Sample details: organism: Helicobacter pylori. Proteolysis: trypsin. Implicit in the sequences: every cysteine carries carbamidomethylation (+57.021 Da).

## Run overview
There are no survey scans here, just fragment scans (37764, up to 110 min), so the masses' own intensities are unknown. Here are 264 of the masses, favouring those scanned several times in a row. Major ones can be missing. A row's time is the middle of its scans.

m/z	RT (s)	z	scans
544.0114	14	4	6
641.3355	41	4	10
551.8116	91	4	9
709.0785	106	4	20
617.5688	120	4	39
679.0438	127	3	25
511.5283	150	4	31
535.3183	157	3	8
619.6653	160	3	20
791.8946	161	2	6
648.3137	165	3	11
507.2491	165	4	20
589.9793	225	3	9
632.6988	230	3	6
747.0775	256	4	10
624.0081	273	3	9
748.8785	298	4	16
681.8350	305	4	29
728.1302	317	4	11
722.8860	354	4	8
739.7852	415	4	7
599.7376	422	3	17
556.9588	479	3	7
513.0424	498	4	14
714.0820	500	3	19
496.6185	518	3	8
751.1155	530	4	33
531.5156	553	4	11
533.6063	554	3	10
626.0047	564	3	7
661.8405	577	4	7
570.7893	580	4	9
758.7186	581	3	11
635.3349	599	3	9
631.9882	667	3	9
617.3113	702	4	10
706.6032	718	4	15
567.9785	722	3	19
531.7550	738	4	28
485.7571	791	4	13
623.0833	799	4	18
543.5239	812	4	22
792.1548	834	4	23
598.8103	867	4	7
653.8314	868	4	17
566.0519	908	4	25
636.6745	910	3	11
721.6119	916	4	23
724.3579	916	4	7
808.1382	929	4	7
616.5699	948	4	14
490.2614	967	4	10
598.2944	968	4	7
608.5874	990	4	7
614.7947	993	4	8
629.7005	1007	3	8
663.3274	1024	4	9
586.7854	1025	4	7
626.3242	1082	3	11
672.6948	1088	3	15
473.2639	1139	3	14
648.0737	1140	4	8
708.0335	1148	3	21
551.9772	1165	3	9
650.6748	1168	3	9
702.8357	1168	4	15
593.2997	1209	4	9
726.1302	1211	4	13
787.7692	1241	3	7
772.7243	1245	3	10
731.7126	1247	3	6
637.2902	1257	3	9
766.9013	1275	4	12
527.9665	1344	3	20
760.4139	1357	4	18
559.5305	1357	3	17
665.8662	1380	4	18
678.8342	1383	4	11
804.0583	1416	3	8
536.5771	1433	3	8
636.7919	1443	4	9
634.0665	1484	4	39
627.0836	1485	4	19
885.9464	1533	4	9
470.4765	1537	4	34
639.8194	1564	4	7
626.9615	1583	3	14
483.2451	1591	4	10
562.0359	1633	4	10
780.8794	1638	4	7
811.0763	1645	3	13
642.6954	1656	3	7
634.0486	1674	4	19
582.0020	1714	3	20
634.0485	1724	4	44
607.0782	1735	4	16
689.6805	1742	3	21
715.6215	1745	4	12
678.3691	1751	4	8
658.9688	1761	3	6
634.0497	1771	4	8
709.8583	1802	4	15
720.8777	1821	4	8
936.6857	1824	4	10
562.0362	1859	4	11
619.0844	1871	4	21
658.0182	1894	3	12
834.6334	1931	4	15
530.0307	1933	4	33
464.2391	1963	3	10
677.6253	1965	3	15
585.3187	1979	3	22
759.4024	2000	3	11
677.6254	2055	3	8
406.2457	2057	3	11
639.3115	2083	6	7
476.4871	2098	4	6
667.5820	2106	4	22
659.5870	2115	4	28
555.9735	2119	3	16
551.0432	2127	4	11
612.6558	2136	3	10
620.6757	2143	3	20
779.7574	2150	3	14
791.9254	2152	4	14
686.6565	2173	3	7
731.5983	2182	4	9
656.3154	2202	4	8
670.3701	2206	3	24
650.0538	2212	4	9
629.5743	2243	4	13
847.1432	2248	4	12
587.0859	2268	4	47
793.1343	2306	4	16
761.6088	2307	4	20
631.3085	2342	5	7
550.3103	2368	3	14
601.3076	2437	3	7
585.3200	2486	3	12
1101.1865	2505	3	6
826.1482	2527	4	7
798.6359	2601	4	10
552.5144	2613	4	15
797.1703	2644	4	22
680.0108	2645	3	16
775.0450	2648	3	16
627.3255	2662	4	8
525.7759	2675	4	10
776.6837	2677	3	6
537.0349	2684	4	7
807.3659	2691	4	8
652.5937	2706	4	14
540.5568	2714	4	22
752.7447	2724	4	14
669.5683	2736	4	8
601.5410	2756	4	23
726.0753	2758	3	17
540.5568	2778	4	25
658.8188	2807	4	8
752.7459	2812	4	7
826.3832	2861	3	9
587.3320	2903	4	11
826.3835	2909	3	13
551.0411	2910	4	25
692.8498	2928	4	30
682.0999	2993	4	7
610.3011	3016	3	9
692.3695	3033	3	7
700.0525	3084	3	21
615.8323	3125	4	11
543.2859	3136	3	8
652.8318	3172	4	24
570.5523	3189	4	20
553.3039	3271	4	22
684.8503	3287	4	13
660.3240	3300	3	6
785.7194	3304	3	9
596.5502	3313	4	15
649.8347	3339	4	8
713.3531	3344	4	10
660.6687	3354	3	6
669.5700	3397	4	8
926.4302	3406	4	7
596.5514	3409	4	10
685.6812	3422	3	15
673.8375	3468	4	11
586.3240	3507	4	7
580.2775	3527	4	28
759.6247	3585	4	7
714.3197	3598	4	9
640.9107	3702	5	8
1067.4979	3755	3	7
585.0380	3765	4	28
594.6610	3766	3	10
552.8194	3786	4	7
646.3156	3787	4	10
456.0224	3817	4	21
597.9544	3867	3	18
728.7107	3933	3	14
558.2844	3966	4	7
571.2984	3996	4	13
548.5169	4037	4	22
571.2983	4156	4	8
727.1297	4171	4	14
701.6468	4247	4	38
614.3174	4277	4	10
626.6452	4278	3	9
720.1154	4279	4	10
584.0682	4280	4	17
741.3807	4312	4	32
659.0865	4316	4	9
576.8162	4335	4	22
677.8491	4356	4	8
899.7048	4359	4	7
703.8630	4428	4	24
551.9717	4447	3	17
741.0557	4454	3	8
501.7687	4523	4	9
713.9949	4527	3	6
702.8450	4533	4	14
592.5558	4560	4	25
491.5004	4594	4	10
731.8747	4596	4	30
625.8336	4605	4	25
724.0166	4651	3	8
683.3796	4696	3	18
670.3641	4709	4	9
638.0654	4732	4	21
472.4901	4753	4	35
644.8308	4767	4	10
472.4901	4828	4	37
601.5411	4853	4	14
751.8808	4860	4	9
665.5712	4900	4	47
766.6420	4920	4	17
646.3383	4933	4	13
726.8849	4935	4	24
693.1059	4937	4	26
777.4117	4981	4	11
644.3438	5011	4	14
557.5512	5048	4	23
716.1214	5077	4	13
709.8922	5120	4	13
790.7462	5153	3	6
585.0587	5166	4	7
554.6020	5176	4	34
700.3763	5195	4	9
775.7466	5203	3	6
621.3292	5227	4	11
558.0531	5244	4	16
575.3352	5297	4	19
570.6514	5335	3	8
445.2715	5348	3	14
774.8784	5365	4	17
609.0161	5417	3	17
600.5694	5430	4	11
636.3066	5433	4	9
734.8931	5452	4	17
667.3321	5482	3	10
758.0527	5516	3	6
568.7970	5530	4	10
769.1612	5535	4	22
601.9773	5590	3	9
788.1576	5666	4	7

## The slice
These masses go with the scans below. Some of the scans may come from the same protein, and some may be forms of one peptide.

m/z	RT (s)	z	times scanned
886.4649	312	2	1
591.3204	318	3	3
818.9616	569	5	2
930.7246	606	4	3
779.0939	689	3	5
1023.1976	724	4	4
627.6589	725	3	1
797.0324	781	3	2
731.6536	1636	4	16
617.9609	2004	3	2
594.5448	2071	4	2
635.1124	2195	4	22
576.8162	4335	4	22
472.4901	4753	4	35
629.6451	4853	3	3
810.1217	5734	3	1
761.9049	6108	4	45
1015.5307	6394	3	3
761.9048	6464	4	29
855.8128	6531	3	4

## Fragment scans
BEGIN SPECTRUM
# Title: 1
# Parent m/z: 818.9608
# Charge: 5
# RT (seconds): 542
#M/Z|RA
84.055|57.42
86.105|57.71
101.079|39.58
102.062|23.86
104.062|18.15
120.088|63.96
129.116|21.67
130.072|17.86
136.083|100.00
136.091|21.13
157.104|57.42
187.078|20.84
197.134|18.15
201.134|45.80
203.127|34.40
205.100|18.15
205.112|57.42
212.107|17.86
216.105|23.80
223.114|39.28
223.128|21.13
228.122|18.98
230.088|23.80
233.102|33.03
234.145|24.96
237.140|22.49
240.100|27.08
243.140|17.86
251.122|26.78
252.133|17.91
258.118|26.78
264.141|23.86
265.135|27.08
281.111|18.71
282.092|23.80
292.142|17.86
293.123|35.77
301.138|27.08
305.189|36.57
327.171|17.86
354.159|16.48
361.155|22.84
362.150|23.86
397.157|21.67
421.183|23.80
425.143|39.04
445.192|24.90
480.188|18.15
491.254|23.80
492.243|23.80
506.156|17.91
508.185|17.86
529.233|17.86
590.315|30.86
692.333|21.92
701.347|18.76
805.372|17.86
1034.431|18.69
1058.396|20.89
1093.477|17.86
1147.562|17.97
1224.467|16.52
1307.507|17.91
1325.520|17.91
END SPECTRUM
Assignment: TMQYLYHDGDTYQFMDIESYEQIALNDSQVGEASK selected as M+1
Probability: 0.40
Competing matches: TMQYLYHDGDTYQFMDIESYEQ[+0.9840]IALNDSQVGEASK 0.05; TMQYLYHDGDTYQ[+0.9840]FMDIESYEQIALNDSQVGEASK 0.05
Deamidation and a 13C precursor both add about 1 Da.
From: Elongation factor P (efp, P56004), if the peptide is right
Assigned peaks under the best match:
* 590.315 = y6
* 234.145 = y2
* 361.155 = b3
* 701.347 = y7-17
* 205.100 = a2
* 1147.562 = y11

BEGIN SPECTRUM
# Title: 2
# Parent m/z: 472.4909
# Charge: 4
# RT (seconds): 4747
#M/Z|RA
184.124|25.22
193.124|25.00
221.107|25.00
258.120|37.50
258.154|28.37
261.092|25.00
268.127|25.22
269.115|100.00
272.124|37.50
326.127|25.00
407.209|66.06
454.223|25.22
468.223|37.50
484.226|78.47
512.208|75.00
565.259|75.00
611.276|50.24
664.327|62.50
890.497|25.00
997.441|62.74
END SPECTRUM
Assignment: HMGWVEAADLIVSAMEK
Probability: 0.90
Competing matches: none close
From: Isocitrate dehydrogenase [NADP] (icd, P56063)
Assigned peaks:
* 512.208 = b4
* 565.259 = y5
* 664.327 = y6
* 611.276 = b5
* 272.124 = int. EAA
* 468.223 = prec-17^4+
* 326.127 = b3
* 890.497 = y8

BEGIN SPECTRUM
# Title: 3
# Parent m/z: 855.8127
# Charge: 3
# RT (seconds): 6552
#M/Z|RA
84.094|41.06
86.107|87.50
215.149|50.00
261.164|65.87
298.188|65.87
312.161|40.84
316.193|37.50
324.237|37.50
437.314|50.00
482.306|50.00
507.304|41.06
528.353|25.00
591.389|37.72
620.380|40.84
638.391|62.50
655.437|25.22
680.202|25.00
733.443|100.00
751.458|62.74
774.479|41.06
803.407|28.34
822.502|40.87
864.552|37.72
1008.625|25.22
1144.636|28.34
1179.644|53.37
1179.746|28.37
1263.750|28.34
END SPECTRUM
Assignment: EGKPLLIIAEDIEGEALTTLVVNK
Probability: 0.90
Competing matches: none close
From: Chaperonin GroEL (groEL, P42383)
Assigned peaks:
* 733.443 = b7-18
* 751.458 = b7
* 638.391 = b6
* 1179.644 = b11
* 774.479 = y7
* 620.380 = b6-18
* 864.552 = b8
* 1144.636 = y11

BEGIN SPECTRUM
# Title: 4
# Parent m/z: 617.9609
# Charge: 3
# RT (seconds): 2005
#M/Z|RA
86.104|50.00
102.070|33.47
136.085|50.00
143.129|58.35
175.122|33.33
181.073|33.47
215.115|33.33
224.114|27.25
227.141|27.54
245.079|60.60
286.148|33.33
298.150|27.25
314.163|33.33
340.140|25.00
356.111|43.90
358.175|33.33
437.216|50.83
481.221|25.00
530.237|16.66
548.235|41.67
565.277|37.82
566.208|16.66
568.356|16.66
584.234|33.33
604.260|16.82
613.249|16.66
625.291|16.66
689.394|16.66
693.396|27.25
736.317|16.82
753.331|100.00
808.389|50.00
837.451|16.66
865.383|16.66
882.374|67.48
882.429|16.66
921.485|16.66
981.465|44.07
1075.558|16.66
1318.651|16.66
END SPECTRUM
Assignment: GIEDELDVVEGMQFDR
Probability: 0.90
Competing matches: none close
From: Chaperonin GroEL (groEL, P42383)
Assigned peaks:
* 753.331 = y6
* 882.374 = y7
* 437.216 = y3
* 981.465 = y8
* 565.277 = y4
* 175.122 = y1
* 736.317 = y6-17

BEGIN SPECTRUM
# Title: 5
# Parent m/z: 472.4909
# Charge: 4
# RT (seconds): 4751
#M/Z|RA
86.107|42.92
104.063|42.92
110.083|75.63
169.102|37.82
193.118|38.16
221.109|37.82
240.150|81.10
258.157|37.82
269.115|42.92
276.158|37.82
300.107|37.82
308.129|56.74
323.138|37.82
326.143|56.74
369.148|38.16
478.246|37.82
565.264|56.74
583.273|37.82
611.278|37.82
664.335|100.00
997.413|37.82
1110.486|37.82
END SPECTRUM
The same precursor as scan 2 and at about the same time. The peaks in common include scan 2's b5, y5 and y6.
Assignment: HMGWVEAADLIVSAMEK
Probability: 0.90
Competing matches: none close
From: Isocitrate dehydrogenase [NADP] (icd, P56063)
Assigned peaks:
* 664.335 = y6
* 565.264 = y5
* 276.158 = y2
* 611.278 = b5
* 997.413 = b9
* 1110.486 = b10

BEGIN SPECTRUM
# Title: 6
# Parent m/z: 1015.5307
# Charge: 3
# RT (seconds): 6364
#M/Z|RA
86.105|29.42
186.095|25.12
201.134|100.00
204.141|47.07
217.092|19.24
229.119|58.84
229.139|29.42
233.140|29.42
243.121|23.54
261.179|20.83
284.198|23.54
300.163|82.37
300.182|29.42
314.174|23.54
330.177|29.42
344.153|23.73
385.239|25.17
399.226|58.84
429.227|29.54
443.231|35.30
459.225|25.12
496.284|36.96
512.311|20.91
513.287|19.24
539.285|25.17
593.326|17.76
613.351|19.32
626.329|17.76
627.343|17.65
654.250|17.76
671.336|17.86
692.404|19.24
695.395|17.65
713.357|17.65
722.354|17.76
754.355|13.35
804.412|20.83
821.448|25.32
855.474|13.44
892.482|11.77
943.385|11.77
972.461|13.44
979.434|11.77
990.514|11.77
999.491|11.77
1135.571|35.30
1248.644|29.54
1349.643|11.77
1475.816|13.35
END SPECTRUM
Assignment: DIAVLTGGQVISEELGLTLENAEVEFLGK
Probability: 0.90
Competing matches: none close
From: a variant or close relative of Chaperonin GroEL (groEL, P42383)
Assigned peaks:
* 300.163 = b3
* 229.119 = b2
* 399.226 = b4
* 1135.571 = y10
* 1248.644 = y11
* 821.448 = y7
* 284.198 = int. IAV
* 512.311 = b5
* 804.412 = y7-17
* 613.351 = b6
* 692.404 = y6
* 593.326 = y5
* 855.474 = b9
* 892.482 = y8

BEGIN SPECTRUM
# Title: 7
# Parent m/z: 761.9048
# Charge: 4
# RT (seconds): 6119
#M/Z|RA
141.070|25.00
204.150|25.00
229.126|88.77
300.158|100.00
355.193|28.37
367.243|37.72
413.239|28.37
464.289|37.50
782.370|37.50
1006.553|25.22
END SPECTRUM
Assignment: DIAILTGGQVISEELGLSLENAEVEFLGK
Probability: 0.60
Competing matches: none close
From: Chaperonin GroEL (groEL, P42383), if the peptide is right
Assigned peaks:
* 300.158 = b3
* 464.289 = y4
* 413.239 = b4

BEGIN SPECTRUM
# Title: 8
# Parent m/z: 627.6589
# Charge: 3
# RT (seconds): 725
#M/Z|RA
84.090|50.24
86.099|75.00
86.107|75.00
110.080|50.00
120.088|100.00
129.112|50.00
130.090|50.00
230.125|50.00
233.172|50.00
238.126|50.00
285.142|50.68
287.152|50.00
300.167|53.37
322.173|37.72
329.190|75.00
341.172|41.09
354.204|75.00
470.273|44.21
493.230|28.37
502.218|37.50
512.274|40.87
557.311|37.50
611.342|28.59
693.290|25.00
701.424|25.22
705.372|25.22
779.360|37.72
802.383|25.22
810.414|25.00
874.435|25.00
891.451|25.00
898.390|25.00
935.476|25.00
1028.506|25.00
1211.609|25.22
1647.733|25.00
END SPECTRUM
Assignment: unidentified

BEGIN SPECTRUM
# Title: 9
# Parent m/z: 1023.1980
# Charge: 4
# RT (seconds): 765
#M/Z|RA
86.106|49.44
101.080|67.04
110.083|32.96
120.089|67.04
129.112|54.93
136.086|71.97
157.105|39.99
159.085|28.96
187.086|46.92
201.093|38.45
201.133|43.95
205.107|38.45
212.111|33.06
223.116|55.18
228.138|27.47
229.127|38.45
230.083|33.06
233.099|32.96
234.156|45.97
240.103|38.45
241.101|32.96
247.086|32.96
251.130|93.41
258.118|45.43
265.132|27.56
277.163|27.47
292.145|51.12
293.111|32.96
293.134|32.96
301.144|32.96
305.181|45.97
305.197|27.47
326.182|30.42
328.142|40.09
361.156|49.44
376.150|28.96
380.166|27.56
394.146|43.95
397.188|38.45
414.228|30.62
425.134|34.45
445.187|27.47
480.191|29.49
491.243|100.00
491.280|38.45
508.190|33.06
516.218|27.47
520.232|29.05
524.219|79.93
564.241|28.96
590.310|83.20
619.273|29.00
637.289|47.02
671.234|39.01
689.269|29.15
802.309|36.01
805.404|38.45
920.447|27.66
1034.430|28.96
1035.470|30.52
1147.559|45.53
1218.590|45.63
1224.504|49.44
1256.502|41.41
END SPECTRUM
Assignment: TMQYLYHDGDTYQFMDIESYEQIALNDSQVGEASK
Probability: 0.90
Competing matches: none close
From: Elongation factor P (efp, P56004)
Assigned peaks:
* 491.243 = y5
* 590.310 = y6
* 524.219 = b4
* 361.156 = b3
* 1224.504 = b10
* 637.289 = b5
* 305.181 = y3
* 1218.590 = y12
* 1147.559 = y11
* 394.146 = int. FMD
* 805.404 = y8
* 233.099 = b2
* 1034.430 = b8-18
* 920.447 = y9

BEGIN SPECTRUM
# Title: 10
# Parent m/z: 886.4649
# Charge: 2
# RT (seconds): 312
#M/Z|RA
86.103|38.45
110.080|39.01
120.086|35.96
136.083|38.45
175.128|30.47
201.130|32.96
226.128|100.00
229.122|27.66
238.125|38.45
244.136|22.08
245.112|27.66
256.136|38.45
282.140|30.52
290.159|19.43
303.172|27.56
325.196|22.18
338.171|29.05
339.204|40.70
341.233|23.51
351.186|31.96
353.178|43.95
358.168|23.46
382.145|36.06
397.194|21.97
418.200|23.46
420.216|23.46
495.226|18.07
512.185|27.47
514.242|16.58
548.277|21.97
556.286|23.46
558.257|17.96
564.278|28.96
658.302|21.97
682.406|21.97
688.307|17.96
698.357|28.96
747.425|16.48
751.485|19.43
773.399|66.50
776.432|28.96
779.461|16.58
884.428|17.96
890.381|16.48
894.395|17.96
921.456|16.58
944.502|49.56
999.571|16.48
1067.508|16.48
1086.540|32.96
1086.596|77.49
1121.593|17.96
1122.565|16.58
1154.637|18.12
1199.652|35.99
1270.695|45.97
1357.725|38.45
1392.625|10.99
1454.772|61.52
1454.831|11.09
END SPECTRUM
Assignment: GYPPSALSLLPQLMER
Probability: 0.90
Competing matches: none close
From: Flagellum-specific ATP synthase (fliI, O07025)
Assigned peaks:
* 1086.596 = y9
* 773.399 = y6
* 1270.695 = y11
* 1357.725 = y12
* 776.432 = y14^2+
* 397.194 = b4-18
* 548.277 = y4
* 999.571 = b10
* 1454.831 = y13

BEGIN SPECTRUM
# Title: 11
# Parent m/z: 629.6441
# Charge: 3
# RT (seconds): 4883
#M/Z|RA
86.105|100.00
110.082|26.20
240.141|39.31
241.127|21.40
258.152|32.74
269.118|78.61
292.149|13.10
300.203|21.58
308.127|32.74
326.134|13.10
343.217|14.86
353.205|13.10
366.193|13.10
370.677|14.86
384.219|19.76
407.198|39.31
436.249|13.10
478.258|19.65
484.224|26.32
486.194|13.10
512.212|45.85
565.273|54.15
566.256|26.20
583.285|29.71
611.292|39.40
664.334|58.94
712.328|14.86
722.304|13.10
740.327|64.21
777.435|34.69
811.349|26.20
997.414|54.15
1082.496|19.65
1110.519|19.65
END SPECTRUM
The same neutral mass as scan 2, in a different charge state, but 2 min later. Shared peaks include that scan's b3, b4, y5 and y6.
Assignment: HMGWVEAADLIVSAMEK
Probability: 0.99
Competing matches: none close
From: Isocitrate dehydrogenase [NADP] (icd, P56063)
Assigned peaks:
* 740.327 = b6
* 664.334 = y6
* 565.273 = y5
* 997.414 = b9
* 512.212 = b4
* 611.292 = b5
* 407.198 = y3
* 777.435 = y7
* 583.285 = a5
* 811.349 = b7
* 1110.519 = b10
* 712.328 = a6
* 326.134 = b3
* 722.304 = b6-18

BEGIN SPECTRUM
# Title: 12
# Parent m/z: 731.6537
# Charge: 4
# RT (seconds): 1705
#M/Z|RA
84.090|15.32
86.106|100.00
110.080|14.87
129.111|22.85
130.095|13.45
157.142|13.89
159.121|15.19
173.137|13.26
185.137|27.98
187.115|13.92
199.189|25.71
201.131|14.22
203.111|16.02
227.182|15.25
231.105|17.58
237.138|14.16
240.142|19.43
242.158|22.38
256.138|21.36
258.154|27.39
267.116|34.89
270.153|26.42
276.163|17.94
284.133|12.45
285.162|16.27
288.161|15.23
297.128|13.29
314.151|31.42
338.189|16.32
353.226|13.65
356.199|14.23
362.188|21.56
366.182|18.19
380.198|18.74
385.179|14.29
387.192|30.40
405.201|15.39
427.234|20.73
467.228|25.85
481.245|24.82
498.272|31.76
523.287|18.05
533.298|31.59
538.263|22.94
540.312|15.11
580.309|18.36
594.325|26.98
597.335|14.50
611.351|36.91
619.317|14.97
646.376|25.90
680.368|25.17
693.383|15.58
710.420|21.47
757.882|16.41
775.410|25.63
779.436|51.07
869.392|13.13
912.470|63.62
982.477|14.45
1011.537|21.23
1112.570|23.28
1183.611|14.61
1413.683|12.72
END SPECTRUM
Assignment: IALQNAVSVSSLLLTTEATVHEIKEEK
Probability: 0.90
Competing matches: none close
From: Chaperonin GroEL (groEL, P42383)
Assigned peaks:
* 912.470 = y7
* 779.436 = b8-18
* 611.351 = b6
* 533.298 = y4
* 387.192 = y3-18
* 594.325 = b6-17
* 646.376 = y5
* 775.410 = y6
* 710.420 = b7
* 1011.537 = y8
* 523.287 = b5-17
* 757.882 = y13^2+
* 693.383 = b7-17
* 405.201 = y3
* 540.312 = b5
* 1183.611 = y10

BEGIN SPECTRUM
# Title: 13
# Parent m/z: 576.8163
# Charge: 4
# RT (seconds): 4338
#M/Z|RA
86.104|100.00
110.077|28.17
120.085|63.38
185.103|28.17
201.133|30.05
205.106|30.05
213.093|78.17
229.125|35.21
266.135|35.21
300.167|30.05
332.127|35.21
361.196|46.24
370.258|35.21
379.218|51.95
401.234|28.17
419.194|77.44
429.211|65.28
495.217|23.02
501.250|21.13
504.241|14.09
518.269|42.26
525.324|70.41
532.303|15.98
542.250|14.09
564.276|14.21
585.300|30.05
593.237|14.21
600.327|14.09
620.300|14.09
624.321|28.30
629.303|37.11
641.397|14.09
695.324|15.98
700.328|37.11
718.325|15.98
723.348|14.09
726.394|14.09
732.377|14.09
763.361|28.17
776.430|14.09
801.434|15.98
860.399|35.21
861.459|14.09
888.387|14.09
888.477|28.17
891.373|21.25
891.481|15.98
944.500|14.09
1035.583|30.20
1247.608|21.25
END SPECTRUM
Assignment: EGLFGVDILIPDFSYLHQIK
Probability: 0.90
Competing matches: none close
From: Ribonuclease J (rnj, P56185)
Assigned peaks:
* 525.324 = y4
* 429.211 = b4-18
* 700.328 = b7-18
* 585.300 = b6-18
* 624.321 = y10^2+
* 401.234 = y6^2+
* 888.477 = y7
* 1247.608 = y10
* 718.325 = b7
* 504.241 = b5
* 944.500 = b9

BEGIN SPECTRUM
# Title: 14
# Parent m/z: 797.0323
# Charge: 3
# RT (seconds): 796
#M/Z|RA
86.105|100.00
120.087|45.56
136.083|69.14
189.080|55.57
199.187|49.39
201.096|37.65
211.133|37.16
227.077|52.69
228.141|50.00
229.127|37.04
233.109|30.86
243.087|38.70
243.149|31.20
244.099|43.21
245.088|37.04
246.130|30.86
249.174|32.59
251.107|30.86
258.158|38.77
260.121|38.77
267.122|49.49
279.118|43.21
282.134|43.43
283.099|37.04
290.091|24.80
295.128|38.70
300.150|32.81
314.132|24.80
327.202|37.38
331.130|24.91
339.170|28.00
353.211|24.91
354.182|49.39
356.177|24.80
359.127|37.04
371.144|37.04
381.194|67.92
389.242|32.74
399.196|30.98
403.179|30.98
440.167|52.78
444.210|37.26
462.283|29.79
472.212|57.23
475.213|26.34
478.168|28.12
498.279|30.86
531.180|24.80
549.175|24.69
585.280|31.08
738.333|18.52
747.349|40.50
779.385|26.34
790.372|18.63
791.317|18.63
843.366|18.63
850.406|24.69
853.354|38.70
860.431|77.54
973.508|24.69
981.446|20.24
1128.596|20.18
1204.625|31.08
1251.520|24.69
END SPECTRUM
Assignment: EMQCLESFDYLIINEDLEK
Probability: 0.90
Competing matches: none close
From: Guanylate kinase (gmk, P56103)
Assigned peaks:
* 860.431 = y7
* 747.349 = y6
* 371.144 = b3-18
* 389.242 = y3
* 549.175 = b4
* 973.508 = y8
* 791.317 = b6

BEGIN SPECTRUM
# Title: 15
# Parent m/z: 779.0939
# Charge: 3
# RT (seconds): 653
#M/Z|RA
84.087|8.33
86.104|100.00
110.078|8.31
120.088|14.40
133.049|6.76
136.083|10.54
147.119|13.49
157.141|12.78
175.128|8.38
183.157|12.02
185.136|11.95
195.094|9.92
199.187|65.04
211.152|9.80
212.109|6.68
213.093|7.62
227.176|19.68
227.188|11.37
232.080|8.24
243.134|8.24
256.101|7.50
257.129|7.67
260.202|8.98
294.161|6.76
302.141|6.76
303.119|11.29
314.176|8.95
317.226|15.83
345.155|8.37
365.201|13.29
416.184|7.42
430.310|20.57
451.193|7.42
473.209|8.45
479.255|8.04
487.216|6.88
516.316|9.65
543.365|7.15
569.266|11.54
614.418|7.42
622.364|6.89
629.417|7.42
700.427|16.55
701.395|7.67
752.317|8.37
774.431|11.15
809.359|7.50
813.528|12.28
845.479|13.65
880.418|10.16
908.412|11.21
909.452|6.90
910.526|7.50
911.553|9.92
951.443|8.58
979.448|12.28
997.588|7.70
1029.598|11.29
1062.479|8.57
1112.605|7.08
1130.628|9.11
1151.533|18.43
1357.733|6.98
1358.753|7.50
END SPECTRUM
Assignment: IIAETGAGQHGVATAIACALLGLK
Probability: 0.90
Competing matches: none close
From: Tryptophan synthase beta chain (trpB, A0AAE7P5X7)
Assigned peaks:
* 430.310 = y4
* 227.176 = b2
* 845.479 = y8
* 1029.598 = y10
* 260.202 = y2
* 614.418 = y6

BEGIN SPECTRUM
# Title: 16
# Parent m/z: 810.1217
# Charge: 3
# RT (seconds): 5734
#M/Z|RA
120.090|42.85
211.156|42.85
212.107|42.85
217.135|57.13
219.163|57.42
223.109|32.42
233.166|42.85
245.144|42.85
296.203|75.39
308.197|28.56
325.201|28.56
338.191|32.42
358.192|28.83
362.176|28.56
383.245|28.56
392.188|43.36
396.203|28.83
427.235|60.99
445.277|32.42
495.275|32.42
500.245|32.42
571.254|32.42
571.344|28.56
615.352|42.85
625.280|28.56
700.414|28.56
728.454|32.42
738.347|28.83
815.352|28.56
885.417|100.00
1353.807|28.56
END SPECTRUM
Assignment: VLPIFSIGIPFFIVFLMDGFR
Probability: 0.30
Competing matches: VLPLFSIGIPFFIVFLMDGFR 0.30
Leucine and isoleucine cannot be told apart here.
From: L-lactate permease (BB432_06610, A0AAX0RJG7), if the peptide is right
Assigned peaks under the best match:
* 885.417 = y7
* 738.347 = y6
* 362.176 = y3-17
* 625.280 = y5

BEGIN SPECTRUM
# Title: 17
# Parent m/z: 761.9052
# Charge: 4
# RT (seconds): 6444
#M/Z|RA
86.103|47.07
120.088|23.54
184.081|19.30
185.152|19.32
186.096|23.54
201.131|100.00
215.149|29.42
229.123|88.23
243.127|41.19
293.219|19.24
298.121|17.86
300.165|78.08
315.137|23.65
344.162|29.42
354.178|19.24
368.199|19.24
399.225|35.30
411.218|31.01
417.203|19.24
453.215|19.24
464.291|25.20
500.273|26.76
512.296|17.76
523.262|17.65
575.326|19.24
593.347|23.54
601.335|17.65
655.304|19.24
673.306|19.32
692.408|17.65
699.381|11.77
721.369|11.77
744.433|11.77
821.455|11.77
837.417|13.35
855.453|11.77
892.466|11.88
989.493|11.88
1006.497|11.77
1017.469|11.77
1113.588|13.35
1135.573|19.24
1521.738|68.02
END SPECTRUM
Same neutral mass as scan 6, at another charge. Shared peaks include that scan's b2, b4, y6, y7, y8 and y10.
Assignment: DIAVLTGGQVISEELGLTLENAEVEFLGK
Probability: 0.90
Competing matches: none close
From: a variant or close relative of Chaperonin GroEL (groEL, P42383)
Assigned peaks:
* 229.123 = b2
* 399.225 = b4
* 411.218 = y7^2+
* 464.291 = y4
* 575.326 = y5-18
* 1135.573 = y10
* 692.408 = y6
* 892.466 = y8
* 989.493 = y18^2+
* 821.455 = y7
* 855.453 = b9

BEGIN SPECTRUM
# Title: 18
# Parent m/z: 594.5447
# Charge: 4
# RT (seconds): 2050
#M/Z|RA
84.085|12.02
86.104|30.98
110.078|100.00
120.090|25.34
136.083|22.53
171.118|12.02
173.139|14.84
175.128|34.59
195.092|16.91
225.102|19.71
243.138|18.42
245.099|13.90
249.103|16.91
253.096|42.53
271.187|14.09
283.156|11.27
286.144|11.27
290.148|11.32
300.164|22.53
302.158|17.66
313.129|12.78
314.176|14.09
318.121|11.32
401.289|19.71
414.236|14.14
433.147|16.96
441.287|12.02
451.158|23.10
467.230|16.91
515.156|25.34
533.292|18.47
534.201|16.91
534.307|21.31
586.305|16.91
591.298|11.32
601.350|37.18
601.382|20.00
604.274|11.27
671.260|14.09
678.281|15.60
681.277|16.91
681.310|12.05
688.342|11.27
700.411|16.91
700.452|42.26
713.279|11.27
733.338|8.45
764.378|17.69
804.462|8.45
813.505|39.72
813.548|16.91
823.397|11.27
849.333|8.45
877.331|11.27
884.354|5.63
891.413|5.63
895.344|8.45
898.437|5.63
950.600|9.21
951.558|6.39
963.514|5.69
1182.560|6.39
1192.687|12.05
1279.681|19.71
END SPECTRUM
Assignment: DHM[+15.9949]DM[+15.9949]PSLHSLEHLVAEIIR
Probability: 0.90
Competing matches: none close
From: S-ribosylhomocysteine lyase (luxS, O24931)
Assigned peaks:
* 253.096 = b2
* 813.505 = y7
* 515.156 = b4
* 225.102 = a2
* 401.289 = y3
* 1192.687 = y10
* 713.279 = b12^2+

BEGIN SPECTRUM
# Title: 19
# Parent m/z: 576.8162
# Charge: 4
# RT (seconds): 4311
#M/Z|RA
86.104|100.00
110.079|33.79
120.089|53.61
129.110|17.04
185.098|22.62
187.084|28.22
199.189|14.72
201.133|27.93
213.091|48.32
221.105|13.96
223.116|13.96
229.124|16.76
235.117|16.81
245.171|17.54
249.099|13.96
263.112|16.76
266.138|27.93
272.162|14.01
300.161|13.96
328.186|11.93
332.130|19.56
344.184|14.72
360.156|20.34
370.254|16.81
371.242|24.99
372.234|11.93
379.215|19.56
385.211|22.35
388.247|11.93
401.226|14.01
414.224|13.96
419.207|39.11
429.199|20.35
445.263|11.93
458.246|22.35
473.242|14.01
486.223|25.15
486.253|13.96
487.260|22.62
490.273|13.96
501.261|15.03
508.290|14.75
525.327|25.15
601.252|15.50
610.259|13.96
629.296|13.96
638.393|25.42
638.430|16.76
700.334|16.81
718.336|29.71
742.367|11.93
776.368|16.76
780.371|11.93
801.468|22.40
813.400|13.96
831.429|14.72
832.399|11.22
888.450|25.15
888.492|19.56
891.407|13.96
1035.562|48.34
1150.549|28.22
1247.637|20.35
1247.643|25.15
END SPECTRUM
Assignment: EGLFGVDILIPDFSYLHQIK
Probability: 0.90
Competing matches: none close
From: Ribonuclease J (rnj, P56185)
Assigned peaks:
* 1035.562 = y8
* 718.336 = b7
* 638.393 = y5
* 1247.643 = y10
* 801.468 = y6
* 888.492 = y7
* 700.334 = b7-18
* 508.290 = y4-17
* 831.429 = b8
* 272.162 = a3
* 813.400 = b8-18

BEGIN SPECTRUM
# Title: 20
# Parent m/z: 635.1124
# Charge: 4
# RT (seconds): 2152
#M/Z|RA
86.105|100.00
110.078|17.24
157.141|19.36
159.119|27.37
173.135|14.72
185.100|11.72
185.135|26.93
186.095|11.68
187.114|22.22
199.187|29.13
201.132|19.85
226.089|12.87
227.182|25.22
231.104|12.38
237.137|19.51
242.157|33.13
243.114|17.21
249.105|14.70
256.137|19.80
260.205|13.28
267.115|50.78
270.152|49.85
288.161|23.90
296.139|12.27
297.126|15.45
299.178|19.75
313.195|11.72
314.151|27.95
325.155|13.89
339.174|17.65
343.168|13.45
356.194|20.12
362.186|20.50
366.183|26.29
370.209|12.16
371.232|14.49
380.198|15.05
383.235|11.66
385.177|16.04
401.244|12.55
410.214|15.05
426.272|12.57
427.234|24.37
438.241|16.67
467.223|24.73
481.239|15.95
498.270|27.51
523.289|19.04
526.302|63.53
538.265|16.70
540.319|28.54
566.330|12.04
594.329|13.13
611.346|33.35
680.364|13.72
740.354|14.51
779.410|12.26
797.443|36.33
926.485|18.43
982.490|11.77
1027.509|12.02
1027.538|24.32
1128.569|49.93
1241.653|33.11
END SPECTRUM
Against scan 12, the neutral mass is about 386.17 Da lighter. Shared peaks include that scan's b5 and b6. Moved by the same mass: that scan's y7 to 526.302 (y4 here).
Assignment: IALQNAVSVSSLLLTTEATVHEIK
Probability: 0.90
Competing matches: none close
From: Chaperonin GroEL (groEL, P42383)
Assigned peaks:
* 526.302 = y4
* 1128.569 = y10
* 797.443 = b8
* 611.346 = b6
* 1241.653 = y11
* 540.319 = b5
* 467.223 = int. TVHE
* 1027.538 = y9
* 523.289 = b5-17
* 926.485 = y8
* 371.232 = y3-18
* 594.329 = b6-17
* 426.272 = b4

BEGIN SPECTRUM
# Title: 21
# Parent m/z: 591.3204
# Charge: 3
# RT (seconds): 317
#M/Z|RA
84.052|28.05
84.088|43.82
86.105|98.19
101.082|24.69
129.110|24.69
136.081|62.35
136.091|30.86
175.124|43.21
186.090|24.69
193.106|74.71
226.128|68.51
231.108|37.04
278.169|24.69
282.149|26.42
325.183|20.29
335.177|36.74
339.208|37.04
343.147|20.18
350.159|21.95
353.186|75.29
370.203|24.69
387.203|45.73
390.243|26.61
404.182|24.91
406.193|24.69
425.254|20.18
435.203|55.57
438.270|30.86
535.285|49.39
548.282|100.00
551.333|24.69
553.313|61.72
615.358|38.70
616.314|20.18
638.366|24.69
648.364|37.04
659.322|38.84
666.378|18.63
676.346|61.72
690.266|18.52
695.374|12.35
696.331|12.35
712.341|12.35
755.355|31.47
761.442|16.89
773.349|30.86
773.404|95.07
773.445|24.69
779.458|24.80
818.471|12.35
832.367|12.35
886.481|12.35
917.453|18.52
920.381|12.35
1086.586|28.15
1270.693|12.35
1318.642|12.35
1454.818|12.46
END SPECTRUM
The same neutral mass as scan 10, at another charge and at about the same time. Shared peaks include scan 10's y4, y6, y9, y11 and y13.
Assignment: GYPPSALSLLPQLMER
Probability: 0.99
Competing matches: none close
From: Flagellum-specific ATP synthase (fliI, O07025)
Assigned peaks:
* 548.282 = y4
* 773.404 = y6
* 676.346 = y5
* 435.203 = y3
* 535.285 = y9-17^2+
* 387.203 = y6^2+
* 659.322 = y5-17
* 1086.586 = y9
* 1454.818 = y13
* 886.481 = b9
* 1270.693 = y11

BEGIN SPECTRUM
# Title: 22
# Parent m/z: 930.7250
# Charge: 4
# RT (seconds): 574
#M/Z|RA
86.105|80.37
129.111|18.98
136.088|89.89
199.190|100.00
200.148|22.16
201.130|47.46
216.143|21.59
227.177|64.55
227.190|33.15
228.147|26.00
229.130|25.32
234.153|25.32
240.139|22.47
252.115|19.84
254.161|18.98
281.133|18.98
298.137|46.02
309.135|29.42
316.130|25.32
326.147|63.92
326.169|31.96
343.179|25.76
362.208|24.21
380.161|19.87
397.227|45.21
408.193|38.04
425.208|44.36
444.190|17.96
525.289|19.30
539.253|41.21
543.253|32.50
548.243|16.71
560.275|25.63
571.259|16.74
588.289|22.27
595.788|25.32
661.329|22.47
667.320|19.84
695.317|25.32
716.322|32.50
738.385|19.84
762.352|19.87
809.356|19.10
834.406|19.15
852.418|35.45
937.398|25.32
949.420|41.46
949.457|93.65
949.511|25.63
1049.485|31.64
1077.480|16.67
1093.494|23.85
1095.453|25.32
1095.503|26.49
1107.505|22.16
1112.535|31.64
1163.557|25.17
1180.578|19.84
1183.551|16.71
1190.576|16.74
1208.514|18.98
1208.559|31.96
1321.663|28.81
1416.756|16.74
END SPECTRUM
Assignment: LILPSMIEHNQGTIINLGSIAGTYAYPGGNVYGASK
Probability: 0.60
Competing matches: none close
From: SDR family oxidoreductase (HGK51_05200, A0ABD7CDL0), if the peptide is right
Assigned peaks:
* 949.457 = y10
* 227.177 = b2
* 852.418 = y9
* 1112.535 = y11
* 1095.503 = y11-17
* 362.208 = y4
* 738.385 = y7
* 834.406 = y9-18
* 1416.756 = b13-18
* 1183.551 = y12

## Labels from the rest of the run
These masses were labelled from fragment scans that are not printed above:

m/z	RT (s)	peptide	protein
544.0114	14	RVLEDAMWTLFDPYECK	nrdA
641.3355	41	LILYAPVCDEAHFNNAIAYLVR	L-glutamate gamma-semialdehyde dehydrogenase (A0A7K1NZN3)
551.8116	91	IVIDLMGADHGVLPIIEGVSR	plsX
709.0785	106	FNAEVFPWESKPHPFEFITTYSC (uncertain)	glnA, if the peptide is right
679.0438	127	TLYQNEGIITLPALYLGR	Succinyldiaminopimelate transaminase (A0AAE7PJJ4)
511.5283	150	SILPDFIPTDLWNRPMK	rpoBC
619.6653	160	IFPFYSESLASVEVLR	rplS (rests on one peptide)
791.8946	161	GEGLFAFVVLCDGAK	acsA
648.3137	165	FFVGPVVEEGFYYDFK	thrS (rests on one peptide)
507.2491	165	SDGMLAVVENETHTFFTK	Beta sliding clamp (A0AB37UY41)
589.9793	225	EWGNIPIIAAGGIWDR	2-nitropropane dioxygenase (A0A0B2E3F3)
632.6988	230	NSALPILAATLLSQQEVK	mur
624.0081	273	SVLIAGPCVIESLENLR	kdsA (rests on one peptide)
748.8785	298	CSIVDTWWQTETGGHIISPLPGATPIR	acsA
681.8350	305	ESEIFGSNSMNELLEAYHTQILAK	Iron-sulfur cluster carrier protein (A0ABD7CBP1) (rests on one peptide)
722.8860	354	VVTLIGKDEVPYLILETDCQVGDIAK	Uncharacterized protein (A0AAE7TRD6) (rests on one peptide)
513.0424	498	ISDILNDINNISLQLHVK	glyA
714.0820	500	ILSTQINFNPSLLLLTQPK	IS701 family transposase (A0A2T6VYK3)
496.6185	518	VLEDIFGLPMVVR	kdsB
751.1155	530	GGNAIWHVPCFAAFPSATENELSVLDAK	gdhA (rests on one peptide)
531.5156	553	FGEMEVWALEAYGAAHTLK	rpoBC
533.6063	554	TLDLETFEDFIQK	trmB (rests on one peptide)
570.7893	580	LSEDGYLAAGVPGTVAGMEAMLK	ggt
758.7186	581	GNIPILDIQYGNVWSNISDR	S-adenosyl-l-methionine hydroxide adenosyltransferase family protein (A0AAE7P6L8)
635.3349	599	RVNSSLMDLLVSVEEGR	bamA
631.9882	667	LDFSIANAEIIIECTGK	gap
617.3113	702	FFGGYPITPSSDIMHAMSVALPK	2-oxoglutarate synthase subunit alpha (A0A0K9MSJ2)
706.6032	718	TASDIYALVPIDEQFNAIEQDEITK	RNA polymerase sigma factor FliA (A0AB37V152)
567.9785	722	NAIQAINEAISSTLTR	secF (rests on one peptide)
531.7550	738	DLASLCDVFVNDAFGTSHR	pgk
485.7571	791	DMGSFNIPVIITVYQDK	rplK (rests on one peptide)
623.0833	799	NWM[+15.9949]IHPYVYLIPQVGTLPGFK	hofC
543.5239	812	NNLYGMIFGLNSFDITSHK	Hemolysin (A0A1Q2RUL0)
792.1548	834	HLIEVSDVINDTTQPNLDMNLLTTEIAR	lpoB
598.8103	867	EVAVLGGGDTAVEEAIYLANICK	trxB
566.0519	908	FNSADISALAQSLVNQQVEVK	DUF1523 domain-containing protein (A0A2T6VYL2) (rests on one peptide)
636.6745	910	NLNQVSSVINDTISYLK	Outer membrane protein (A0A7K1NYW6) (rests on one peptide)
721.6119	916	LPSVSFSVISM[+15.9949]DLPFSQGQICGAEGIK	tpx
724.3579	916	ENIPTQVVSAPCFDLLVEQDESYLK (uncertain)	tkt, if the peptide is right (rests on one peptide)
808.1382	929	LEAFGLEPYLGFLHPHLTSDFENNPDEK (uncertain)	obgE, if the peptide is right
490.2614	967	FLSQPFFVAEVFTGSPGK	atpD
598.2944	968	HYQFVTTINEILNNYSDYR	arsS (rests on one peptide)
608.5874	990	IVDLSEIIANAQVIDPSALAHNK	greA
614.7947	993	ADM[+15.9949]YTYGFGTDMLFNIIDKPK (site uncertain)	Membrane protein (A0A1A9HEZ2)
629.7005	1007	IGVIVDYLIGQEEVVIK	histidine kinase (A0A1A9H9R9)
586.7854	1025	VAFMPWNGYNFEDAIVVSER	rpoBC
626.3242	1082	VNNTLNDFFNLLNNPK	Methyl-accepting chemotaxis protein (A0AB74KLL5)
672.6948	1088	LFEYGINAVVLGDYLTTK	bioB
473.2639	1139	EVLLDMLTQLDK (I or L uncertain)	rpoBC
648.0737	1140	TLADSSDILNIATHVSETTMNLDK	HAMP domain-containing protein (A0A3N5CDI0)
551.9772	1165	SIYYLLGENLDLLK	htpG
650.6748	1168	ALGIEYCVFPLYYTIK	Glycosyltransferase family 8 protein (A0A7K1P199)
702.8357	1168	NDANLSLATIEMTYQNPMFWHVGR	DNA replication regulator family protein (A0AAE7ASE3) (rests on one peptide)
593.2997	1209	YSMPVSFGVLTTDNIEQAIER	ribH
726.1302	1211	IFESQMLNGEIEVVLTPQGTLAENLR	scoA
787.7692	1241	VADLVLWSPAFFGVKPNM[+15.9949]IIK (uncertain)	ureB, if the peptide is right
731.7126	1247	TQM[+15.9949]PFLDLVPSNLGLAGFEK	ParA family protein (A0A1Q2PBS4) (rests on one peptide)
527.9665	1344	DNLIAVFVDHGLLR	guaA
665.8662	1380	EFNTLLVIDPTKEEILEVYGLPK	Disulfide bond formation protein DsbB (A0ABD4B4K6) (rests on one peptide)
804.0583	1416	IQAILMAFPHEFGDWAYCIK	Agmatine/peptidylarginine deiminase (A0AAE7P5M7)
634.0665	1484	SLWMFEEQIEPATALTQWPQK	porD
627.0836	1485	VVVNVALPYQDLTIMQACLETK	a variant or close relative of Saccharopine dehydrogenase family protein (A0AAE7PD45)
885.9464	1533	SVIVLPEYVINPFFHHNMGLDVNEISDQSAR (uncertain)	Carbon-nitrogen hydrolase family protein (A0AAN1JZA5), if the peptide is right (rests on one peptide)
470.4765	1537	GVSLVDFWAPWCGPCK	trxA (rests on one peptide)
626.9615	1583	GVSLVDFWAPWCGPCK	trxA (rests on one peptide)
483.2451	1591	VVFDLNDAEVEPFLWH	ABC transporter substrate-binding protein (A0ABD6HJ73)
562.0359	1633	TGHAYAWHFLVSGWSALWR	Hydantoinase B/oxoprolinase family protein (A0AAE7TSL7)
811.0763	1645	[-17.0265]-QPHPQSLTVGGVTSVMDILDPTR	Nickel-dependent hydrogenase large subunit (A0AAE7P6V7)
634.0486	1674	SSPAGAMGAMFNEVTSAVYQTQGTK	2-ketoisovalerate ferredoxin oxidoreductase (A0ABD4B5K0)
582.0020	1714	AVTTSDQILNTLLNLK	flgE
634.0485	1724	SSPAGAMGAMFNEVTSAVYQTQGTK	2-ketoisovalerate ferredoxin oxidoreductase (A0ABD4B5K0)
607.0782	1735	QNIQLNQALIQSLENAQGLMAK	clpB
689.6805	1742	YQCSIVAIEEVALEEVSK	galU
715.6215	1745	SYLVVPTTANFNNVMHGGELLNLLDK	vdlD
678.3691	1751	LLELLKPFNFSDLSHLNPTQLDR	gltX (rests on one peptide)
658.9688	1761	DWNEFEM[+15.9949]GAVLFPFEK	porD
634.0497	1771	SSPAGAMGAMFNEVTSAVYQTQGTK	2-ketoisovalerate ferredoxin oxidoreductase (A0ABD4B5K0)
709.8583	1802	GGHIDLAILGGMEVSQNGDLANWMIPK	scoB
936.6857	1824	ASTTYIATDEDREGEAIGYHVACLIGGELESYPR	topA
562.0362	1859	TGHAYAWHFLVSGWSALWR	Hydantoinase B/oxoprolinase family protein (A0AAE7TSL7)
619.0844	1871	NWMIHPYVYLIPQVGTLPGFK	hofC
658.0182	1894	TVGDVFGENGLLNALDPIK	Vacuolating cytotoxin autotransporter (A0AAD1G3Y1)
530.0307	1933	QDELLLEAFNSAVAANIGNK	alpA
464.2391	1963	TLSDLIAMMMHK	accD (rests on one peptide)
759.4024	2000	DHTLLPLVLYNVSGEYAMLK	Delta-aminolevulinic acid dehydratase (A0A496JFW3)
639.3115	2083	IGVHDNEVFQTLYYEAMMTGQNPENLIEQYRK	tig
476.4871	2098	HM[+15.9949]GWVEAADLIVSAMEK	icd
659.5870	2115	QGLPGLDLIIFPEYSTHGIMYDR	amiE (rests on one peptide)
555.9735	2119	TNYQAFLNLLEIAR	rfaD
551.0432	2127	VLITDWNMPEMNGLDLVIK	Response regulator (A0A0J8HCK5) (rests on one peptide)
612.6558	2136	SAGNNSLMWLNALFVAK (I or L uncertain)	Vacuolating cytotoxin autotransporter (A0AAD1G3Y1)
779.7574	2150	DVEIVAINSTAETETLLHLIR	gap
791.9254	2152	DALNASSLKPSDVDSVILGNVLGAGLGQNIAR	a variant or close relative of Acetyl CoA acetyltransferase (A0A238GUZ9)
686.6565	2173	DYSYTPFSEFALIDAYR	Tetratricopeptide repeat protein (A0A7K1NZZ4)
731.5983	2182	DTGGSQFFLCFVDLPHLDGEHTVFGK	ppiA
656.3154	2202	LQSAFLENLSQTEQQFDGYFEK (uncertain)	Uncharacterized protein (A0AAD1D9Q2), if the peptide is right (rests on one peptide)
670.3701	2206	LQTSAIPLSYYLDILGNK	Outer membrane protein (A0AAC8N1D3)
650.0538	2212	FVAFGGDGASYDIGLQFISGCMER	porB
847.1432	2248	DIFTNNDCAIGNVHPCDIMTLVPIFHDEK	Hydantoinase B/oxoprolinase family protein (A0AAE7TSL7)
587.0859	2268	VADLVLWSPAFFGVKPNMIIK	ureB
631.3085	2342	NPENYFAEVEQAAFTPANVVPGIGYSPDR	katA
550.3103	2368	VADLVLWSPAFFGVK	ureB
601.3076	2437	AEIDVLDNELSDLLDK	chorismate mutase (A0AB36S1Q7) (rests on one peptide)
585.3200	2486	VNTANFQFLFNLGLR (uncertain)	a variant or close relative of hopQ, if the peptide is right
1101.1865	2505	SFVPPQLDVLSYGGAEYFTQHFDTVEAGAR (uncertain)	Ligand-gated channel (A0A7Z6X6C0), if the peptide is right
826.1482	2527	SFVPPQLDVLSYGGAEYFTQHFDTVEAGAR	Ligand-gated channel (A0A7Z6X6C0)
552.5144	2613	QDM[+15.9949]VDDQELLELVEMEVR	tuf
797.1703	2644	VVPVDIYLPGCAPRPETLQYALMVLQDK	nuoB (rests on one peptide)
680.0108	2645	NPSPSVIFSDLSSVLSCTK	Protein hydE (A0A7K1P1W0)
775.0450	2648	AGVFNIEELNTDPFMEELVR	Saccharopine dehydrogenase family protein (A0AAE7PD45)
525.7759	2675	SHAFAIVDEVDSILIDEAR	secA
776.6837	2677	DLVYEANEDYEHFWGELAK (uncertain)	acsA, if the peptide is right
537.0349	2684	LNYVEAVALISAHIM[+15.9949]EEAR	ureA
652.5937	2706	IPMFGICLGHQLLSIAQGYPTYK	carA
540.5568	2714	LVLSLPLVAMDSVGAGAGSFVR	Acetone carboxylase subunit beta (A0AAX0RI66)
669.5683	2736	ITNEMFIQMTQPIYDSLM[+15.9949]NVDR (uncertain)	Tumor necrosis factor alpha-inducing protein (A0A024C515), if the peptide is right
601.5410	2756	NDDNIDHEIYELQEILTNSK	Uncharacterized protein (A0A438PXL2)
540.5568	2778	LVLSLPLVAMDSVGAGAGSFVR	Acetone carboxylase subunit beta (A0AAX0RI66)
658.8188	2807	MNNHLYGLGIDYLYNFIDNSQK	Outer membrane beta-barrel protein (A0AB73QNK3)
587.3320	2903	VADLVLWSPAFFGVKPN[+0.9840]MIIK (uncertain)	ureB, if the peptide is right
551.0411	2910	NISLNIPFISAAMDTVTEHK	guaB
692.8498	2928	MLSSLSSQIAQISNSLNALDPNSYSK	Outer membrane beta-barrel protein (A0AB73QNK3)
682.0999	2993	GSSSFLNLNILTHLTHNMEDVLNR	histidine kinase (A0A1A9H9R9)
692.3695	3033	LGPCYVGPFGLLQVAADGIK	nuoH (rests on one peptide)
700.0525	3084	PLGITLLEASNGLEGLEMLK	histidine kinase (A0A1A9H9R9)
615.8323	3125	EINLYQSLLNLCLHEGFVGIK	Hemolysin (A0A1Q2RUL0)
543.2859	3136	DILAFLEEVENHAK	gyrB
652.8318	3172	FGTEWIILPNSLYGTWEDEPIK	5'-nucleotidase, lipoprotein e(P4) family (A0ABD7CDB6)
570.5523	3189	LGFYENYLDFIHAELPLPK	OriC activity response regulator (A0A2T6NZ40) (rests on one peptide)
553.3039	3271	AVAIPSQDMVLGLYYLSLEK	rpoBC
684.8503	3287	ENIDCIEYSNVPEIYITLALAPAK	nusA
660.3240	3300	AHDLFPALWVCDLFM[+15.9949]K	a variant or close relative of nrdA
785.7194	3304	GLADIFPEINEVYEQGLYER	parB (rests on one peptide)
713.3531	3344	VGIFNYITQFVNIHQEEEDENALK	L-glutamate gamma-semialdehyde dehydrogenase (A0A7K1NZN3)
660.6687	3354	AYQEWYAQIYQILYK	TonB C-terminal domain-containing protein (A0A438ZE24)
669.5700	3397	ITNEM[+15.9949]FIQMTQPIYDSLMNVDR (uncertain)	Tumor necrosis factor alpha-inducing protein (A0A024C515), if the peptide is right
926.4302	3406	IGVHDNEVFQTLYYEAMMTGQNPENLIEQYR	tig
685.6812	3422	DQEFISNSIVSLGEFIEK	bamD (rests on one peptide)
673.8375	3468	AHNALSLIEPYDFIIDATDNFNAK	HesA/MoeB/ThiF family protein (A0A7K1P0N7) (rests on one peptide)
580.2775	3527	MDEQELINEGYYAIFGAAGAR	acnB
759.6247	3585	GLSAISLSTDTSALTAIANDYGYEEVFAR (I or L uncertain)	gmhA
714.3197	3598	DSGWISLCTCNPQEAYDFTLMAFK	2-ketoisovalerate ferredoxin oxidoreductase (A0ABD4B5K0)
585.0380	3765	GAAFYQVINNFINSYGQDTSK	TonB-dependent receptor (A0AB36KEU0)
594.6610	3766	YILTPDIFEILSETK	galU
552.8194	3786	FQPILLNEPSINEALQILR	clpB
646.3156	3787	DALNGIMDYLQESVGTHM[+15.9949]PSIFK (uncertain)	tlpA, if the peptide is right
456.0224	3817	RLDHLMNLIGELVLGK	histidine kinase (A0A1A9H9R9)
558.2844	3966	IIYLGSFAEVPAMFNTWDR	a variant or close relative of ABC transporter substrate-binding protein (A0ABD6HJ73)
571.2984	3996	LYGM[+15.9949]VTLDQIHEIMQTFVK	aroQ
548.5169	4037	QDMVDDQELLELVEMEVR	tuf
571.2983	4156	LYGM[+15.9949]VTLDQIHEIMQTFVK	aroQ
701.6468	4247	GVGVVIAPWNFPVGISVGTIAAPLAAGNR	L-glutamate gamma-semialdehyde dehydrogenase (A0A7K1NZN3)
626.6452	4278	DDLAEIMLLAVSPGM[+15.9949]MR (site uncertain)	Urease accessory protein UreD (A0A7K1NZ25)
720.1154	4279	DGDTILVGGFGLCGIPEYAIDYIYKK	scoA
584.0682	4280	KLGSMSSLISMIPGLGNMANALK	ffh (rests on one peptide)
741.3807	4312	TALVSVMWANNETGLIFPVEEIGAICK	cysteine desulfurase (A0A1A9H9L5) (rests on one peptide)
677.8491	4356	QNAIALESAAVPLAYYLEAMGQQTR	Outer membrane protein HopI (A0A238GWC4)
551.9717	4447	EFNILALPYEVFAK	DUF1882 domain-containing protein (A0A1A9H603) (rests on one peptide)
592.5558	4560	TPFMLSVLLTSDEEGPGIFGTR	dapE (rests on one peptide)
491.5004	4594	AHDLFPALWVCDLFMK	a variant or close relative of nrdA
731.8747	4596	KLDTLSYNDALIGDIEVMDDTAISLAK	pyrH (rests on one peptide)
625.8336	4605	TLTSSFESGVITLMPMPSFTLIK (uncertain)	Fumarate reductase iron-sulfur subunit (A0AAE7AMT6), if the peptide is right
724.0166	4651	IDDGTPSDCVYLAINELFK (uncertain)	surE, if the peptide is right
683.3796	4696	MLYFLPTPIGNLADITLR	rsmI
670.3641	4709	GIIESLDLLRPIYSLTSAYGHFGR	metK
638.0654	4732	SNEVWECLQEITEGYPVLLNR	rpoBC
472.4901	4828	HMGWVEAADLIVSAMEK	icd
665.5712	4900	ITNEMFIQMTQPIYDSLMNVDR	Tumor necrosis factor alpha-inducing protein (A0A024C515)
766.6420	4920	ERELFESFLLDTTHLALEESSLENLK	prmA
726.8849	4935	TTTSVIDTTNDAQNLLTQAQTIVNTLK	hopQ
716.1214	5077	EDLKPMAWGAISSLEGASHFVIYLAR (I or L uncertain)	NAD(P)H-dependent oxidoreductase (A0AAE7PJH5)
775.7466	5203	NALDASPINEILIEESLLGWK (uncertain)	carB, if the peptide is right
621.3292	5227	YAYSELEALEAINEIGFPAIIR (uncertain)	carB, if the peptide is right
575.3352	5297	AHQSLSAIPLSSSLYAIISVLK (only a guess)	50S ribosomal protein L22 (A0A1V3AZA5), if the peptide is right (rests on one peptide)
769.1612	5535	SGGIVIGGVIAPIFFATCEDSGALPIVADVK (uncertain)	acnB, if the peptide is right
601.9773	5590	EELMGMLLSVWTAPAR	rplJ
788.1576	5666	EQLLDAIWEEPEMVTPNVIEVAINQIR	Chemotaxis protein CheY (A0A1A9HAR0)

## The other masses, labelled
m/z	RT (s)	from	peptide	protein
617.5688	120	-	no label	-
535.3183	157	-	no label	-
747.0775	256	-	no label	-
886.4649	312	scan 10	GYPPSALSLLPQLMER	fliI
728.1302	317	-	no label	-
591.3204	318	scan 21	GYPPSALSLLPQLMER	fliI
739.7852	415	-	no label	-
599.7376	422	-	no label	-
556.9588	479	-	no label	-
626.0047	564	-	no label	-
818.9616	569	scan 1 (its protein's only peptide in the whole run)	TMQYLYHDGDTYQFMDIESYEQIALNDSQVGEASK selected as M+1 (only a guess)	efp, if the peptide is right (rests on one peptide)
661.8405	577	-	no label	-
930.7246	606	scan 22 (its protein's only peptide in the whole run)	LILPSMIEHNQGTIINLGSIAGTYAYPGGNVYGASK (uncertain)	SDR family oxidoreductase (A0ABD7CDL0), if the peptide is right (rests on one peptide)
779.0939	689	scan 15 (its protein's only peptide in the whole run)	IIAETGAGQHGVATAIACALLGLK	trpB (rests on one peptide)
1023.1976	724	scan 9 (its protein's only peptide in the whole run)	TMQYLYHDGDTYQFMDIESYEQIALNDSQVGEASK	efp (rests on one peptide)
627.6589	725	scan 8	no label	-
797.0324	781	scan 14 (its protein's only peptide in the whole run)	EMQCLESFDYLIINEDLEK	gmk (rests on one peptide)
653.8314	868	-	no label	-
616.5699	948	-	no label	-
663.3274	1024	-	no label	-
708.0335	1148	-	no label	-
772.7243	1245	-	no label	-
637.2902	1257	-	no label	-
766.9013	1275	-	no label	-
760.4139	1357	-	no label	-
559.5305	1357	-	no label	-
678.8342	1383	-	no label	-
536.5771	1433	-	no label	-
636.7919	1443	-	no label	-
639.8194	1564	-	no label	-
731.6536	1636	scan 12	IALQNAVSVSSLLLTTEATVHEIKEEK	groEL
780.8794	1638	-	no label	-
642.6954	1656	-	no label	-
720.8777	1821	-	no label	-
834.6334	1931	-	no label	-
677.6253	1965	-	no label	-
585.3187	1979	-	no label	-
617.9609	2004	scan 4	GIEDELDVVEGMQFDR	groEL
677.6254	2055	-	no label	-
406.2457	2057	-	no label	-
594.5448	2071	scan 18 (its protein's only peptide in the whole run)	DHM[+15.9949]DM[+15.9949]PSLHSLEHLVAEIIR	luxS (rests on one peptide)
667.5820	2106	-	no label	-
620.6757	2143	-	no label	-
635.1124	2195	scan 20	IALQNAVSVSSLLLTTEATVHEIK	groEL
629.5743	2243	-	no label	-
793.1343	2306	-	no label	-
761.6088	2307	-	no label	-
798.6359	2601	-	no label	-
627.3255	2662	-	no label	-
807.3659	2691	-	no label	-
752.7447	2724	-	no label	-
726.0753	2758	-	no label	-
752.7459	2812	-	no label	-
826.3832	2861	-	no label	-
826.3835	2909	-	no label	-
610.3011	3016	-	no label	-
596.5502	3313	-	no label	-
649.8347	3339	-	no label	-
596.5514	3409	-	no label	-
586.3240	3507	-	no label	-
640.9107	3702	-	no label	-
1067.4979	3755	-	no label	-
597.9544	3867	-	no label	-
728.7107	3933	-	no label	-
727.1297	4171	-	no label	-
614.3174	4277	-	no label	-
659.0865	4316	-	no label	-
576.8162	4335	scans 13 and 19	EGLFGVDILIPDFSYLHQIK	rnj
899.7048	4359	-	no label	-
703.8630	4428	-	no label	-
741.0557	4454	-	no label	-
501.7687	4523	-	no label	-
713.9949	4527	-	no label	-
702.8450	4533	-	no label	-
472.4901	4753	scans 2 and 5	HMGWVEAADLIVSAMEK	icd
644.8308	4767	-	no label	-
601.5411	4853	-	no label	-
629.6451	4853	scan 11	HMGWVEAADLIVSAMEK	icd
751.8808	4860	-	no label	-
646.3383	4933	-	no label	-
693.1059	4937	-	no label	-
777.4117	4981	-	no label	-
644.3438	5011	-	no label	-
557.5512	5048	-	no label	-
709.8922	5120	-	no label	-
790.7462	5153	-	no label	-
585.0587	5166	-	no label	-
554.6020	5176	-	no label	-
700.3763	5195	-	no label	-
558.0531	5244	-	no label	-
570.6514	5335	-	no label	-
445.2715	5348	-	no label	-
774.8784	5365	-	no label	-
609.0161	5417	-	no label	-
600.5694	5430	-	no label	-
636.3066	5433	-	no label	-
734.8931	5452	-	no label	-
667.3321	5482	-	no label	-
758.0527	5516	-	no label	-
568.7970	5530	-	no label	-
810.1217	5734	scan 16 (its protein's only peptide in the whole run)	VLPIFSIGIPFFIVFLMDGFR (only a guess)	L-lactate permease (A0AAX0RJG7), if the peptide is right (rests on one peptide)
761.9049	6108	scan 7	DIAILTGGQVISEELGLSLENAEVEFLGK (uncertain)	groEL, if the peptide is right
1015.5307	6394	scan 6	DIAVLTGGQVISEELGLTLENAEVEFLGK	a variant or close relative of groEL
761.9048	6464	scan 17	DIAVLTGGQVISEELGLTLENAEVEFLGK	a variant or close relative of groEL
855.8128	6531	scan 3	EGKPLLIIAEDIEGEALTTLVVNK	groEL

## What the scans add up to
- Scans 3, 4, 6, 12, 17 and 20: 5 peptides of Chaperonin GroEL (groEL, P42383) or of its close relatives. Scan 7 may belong here too.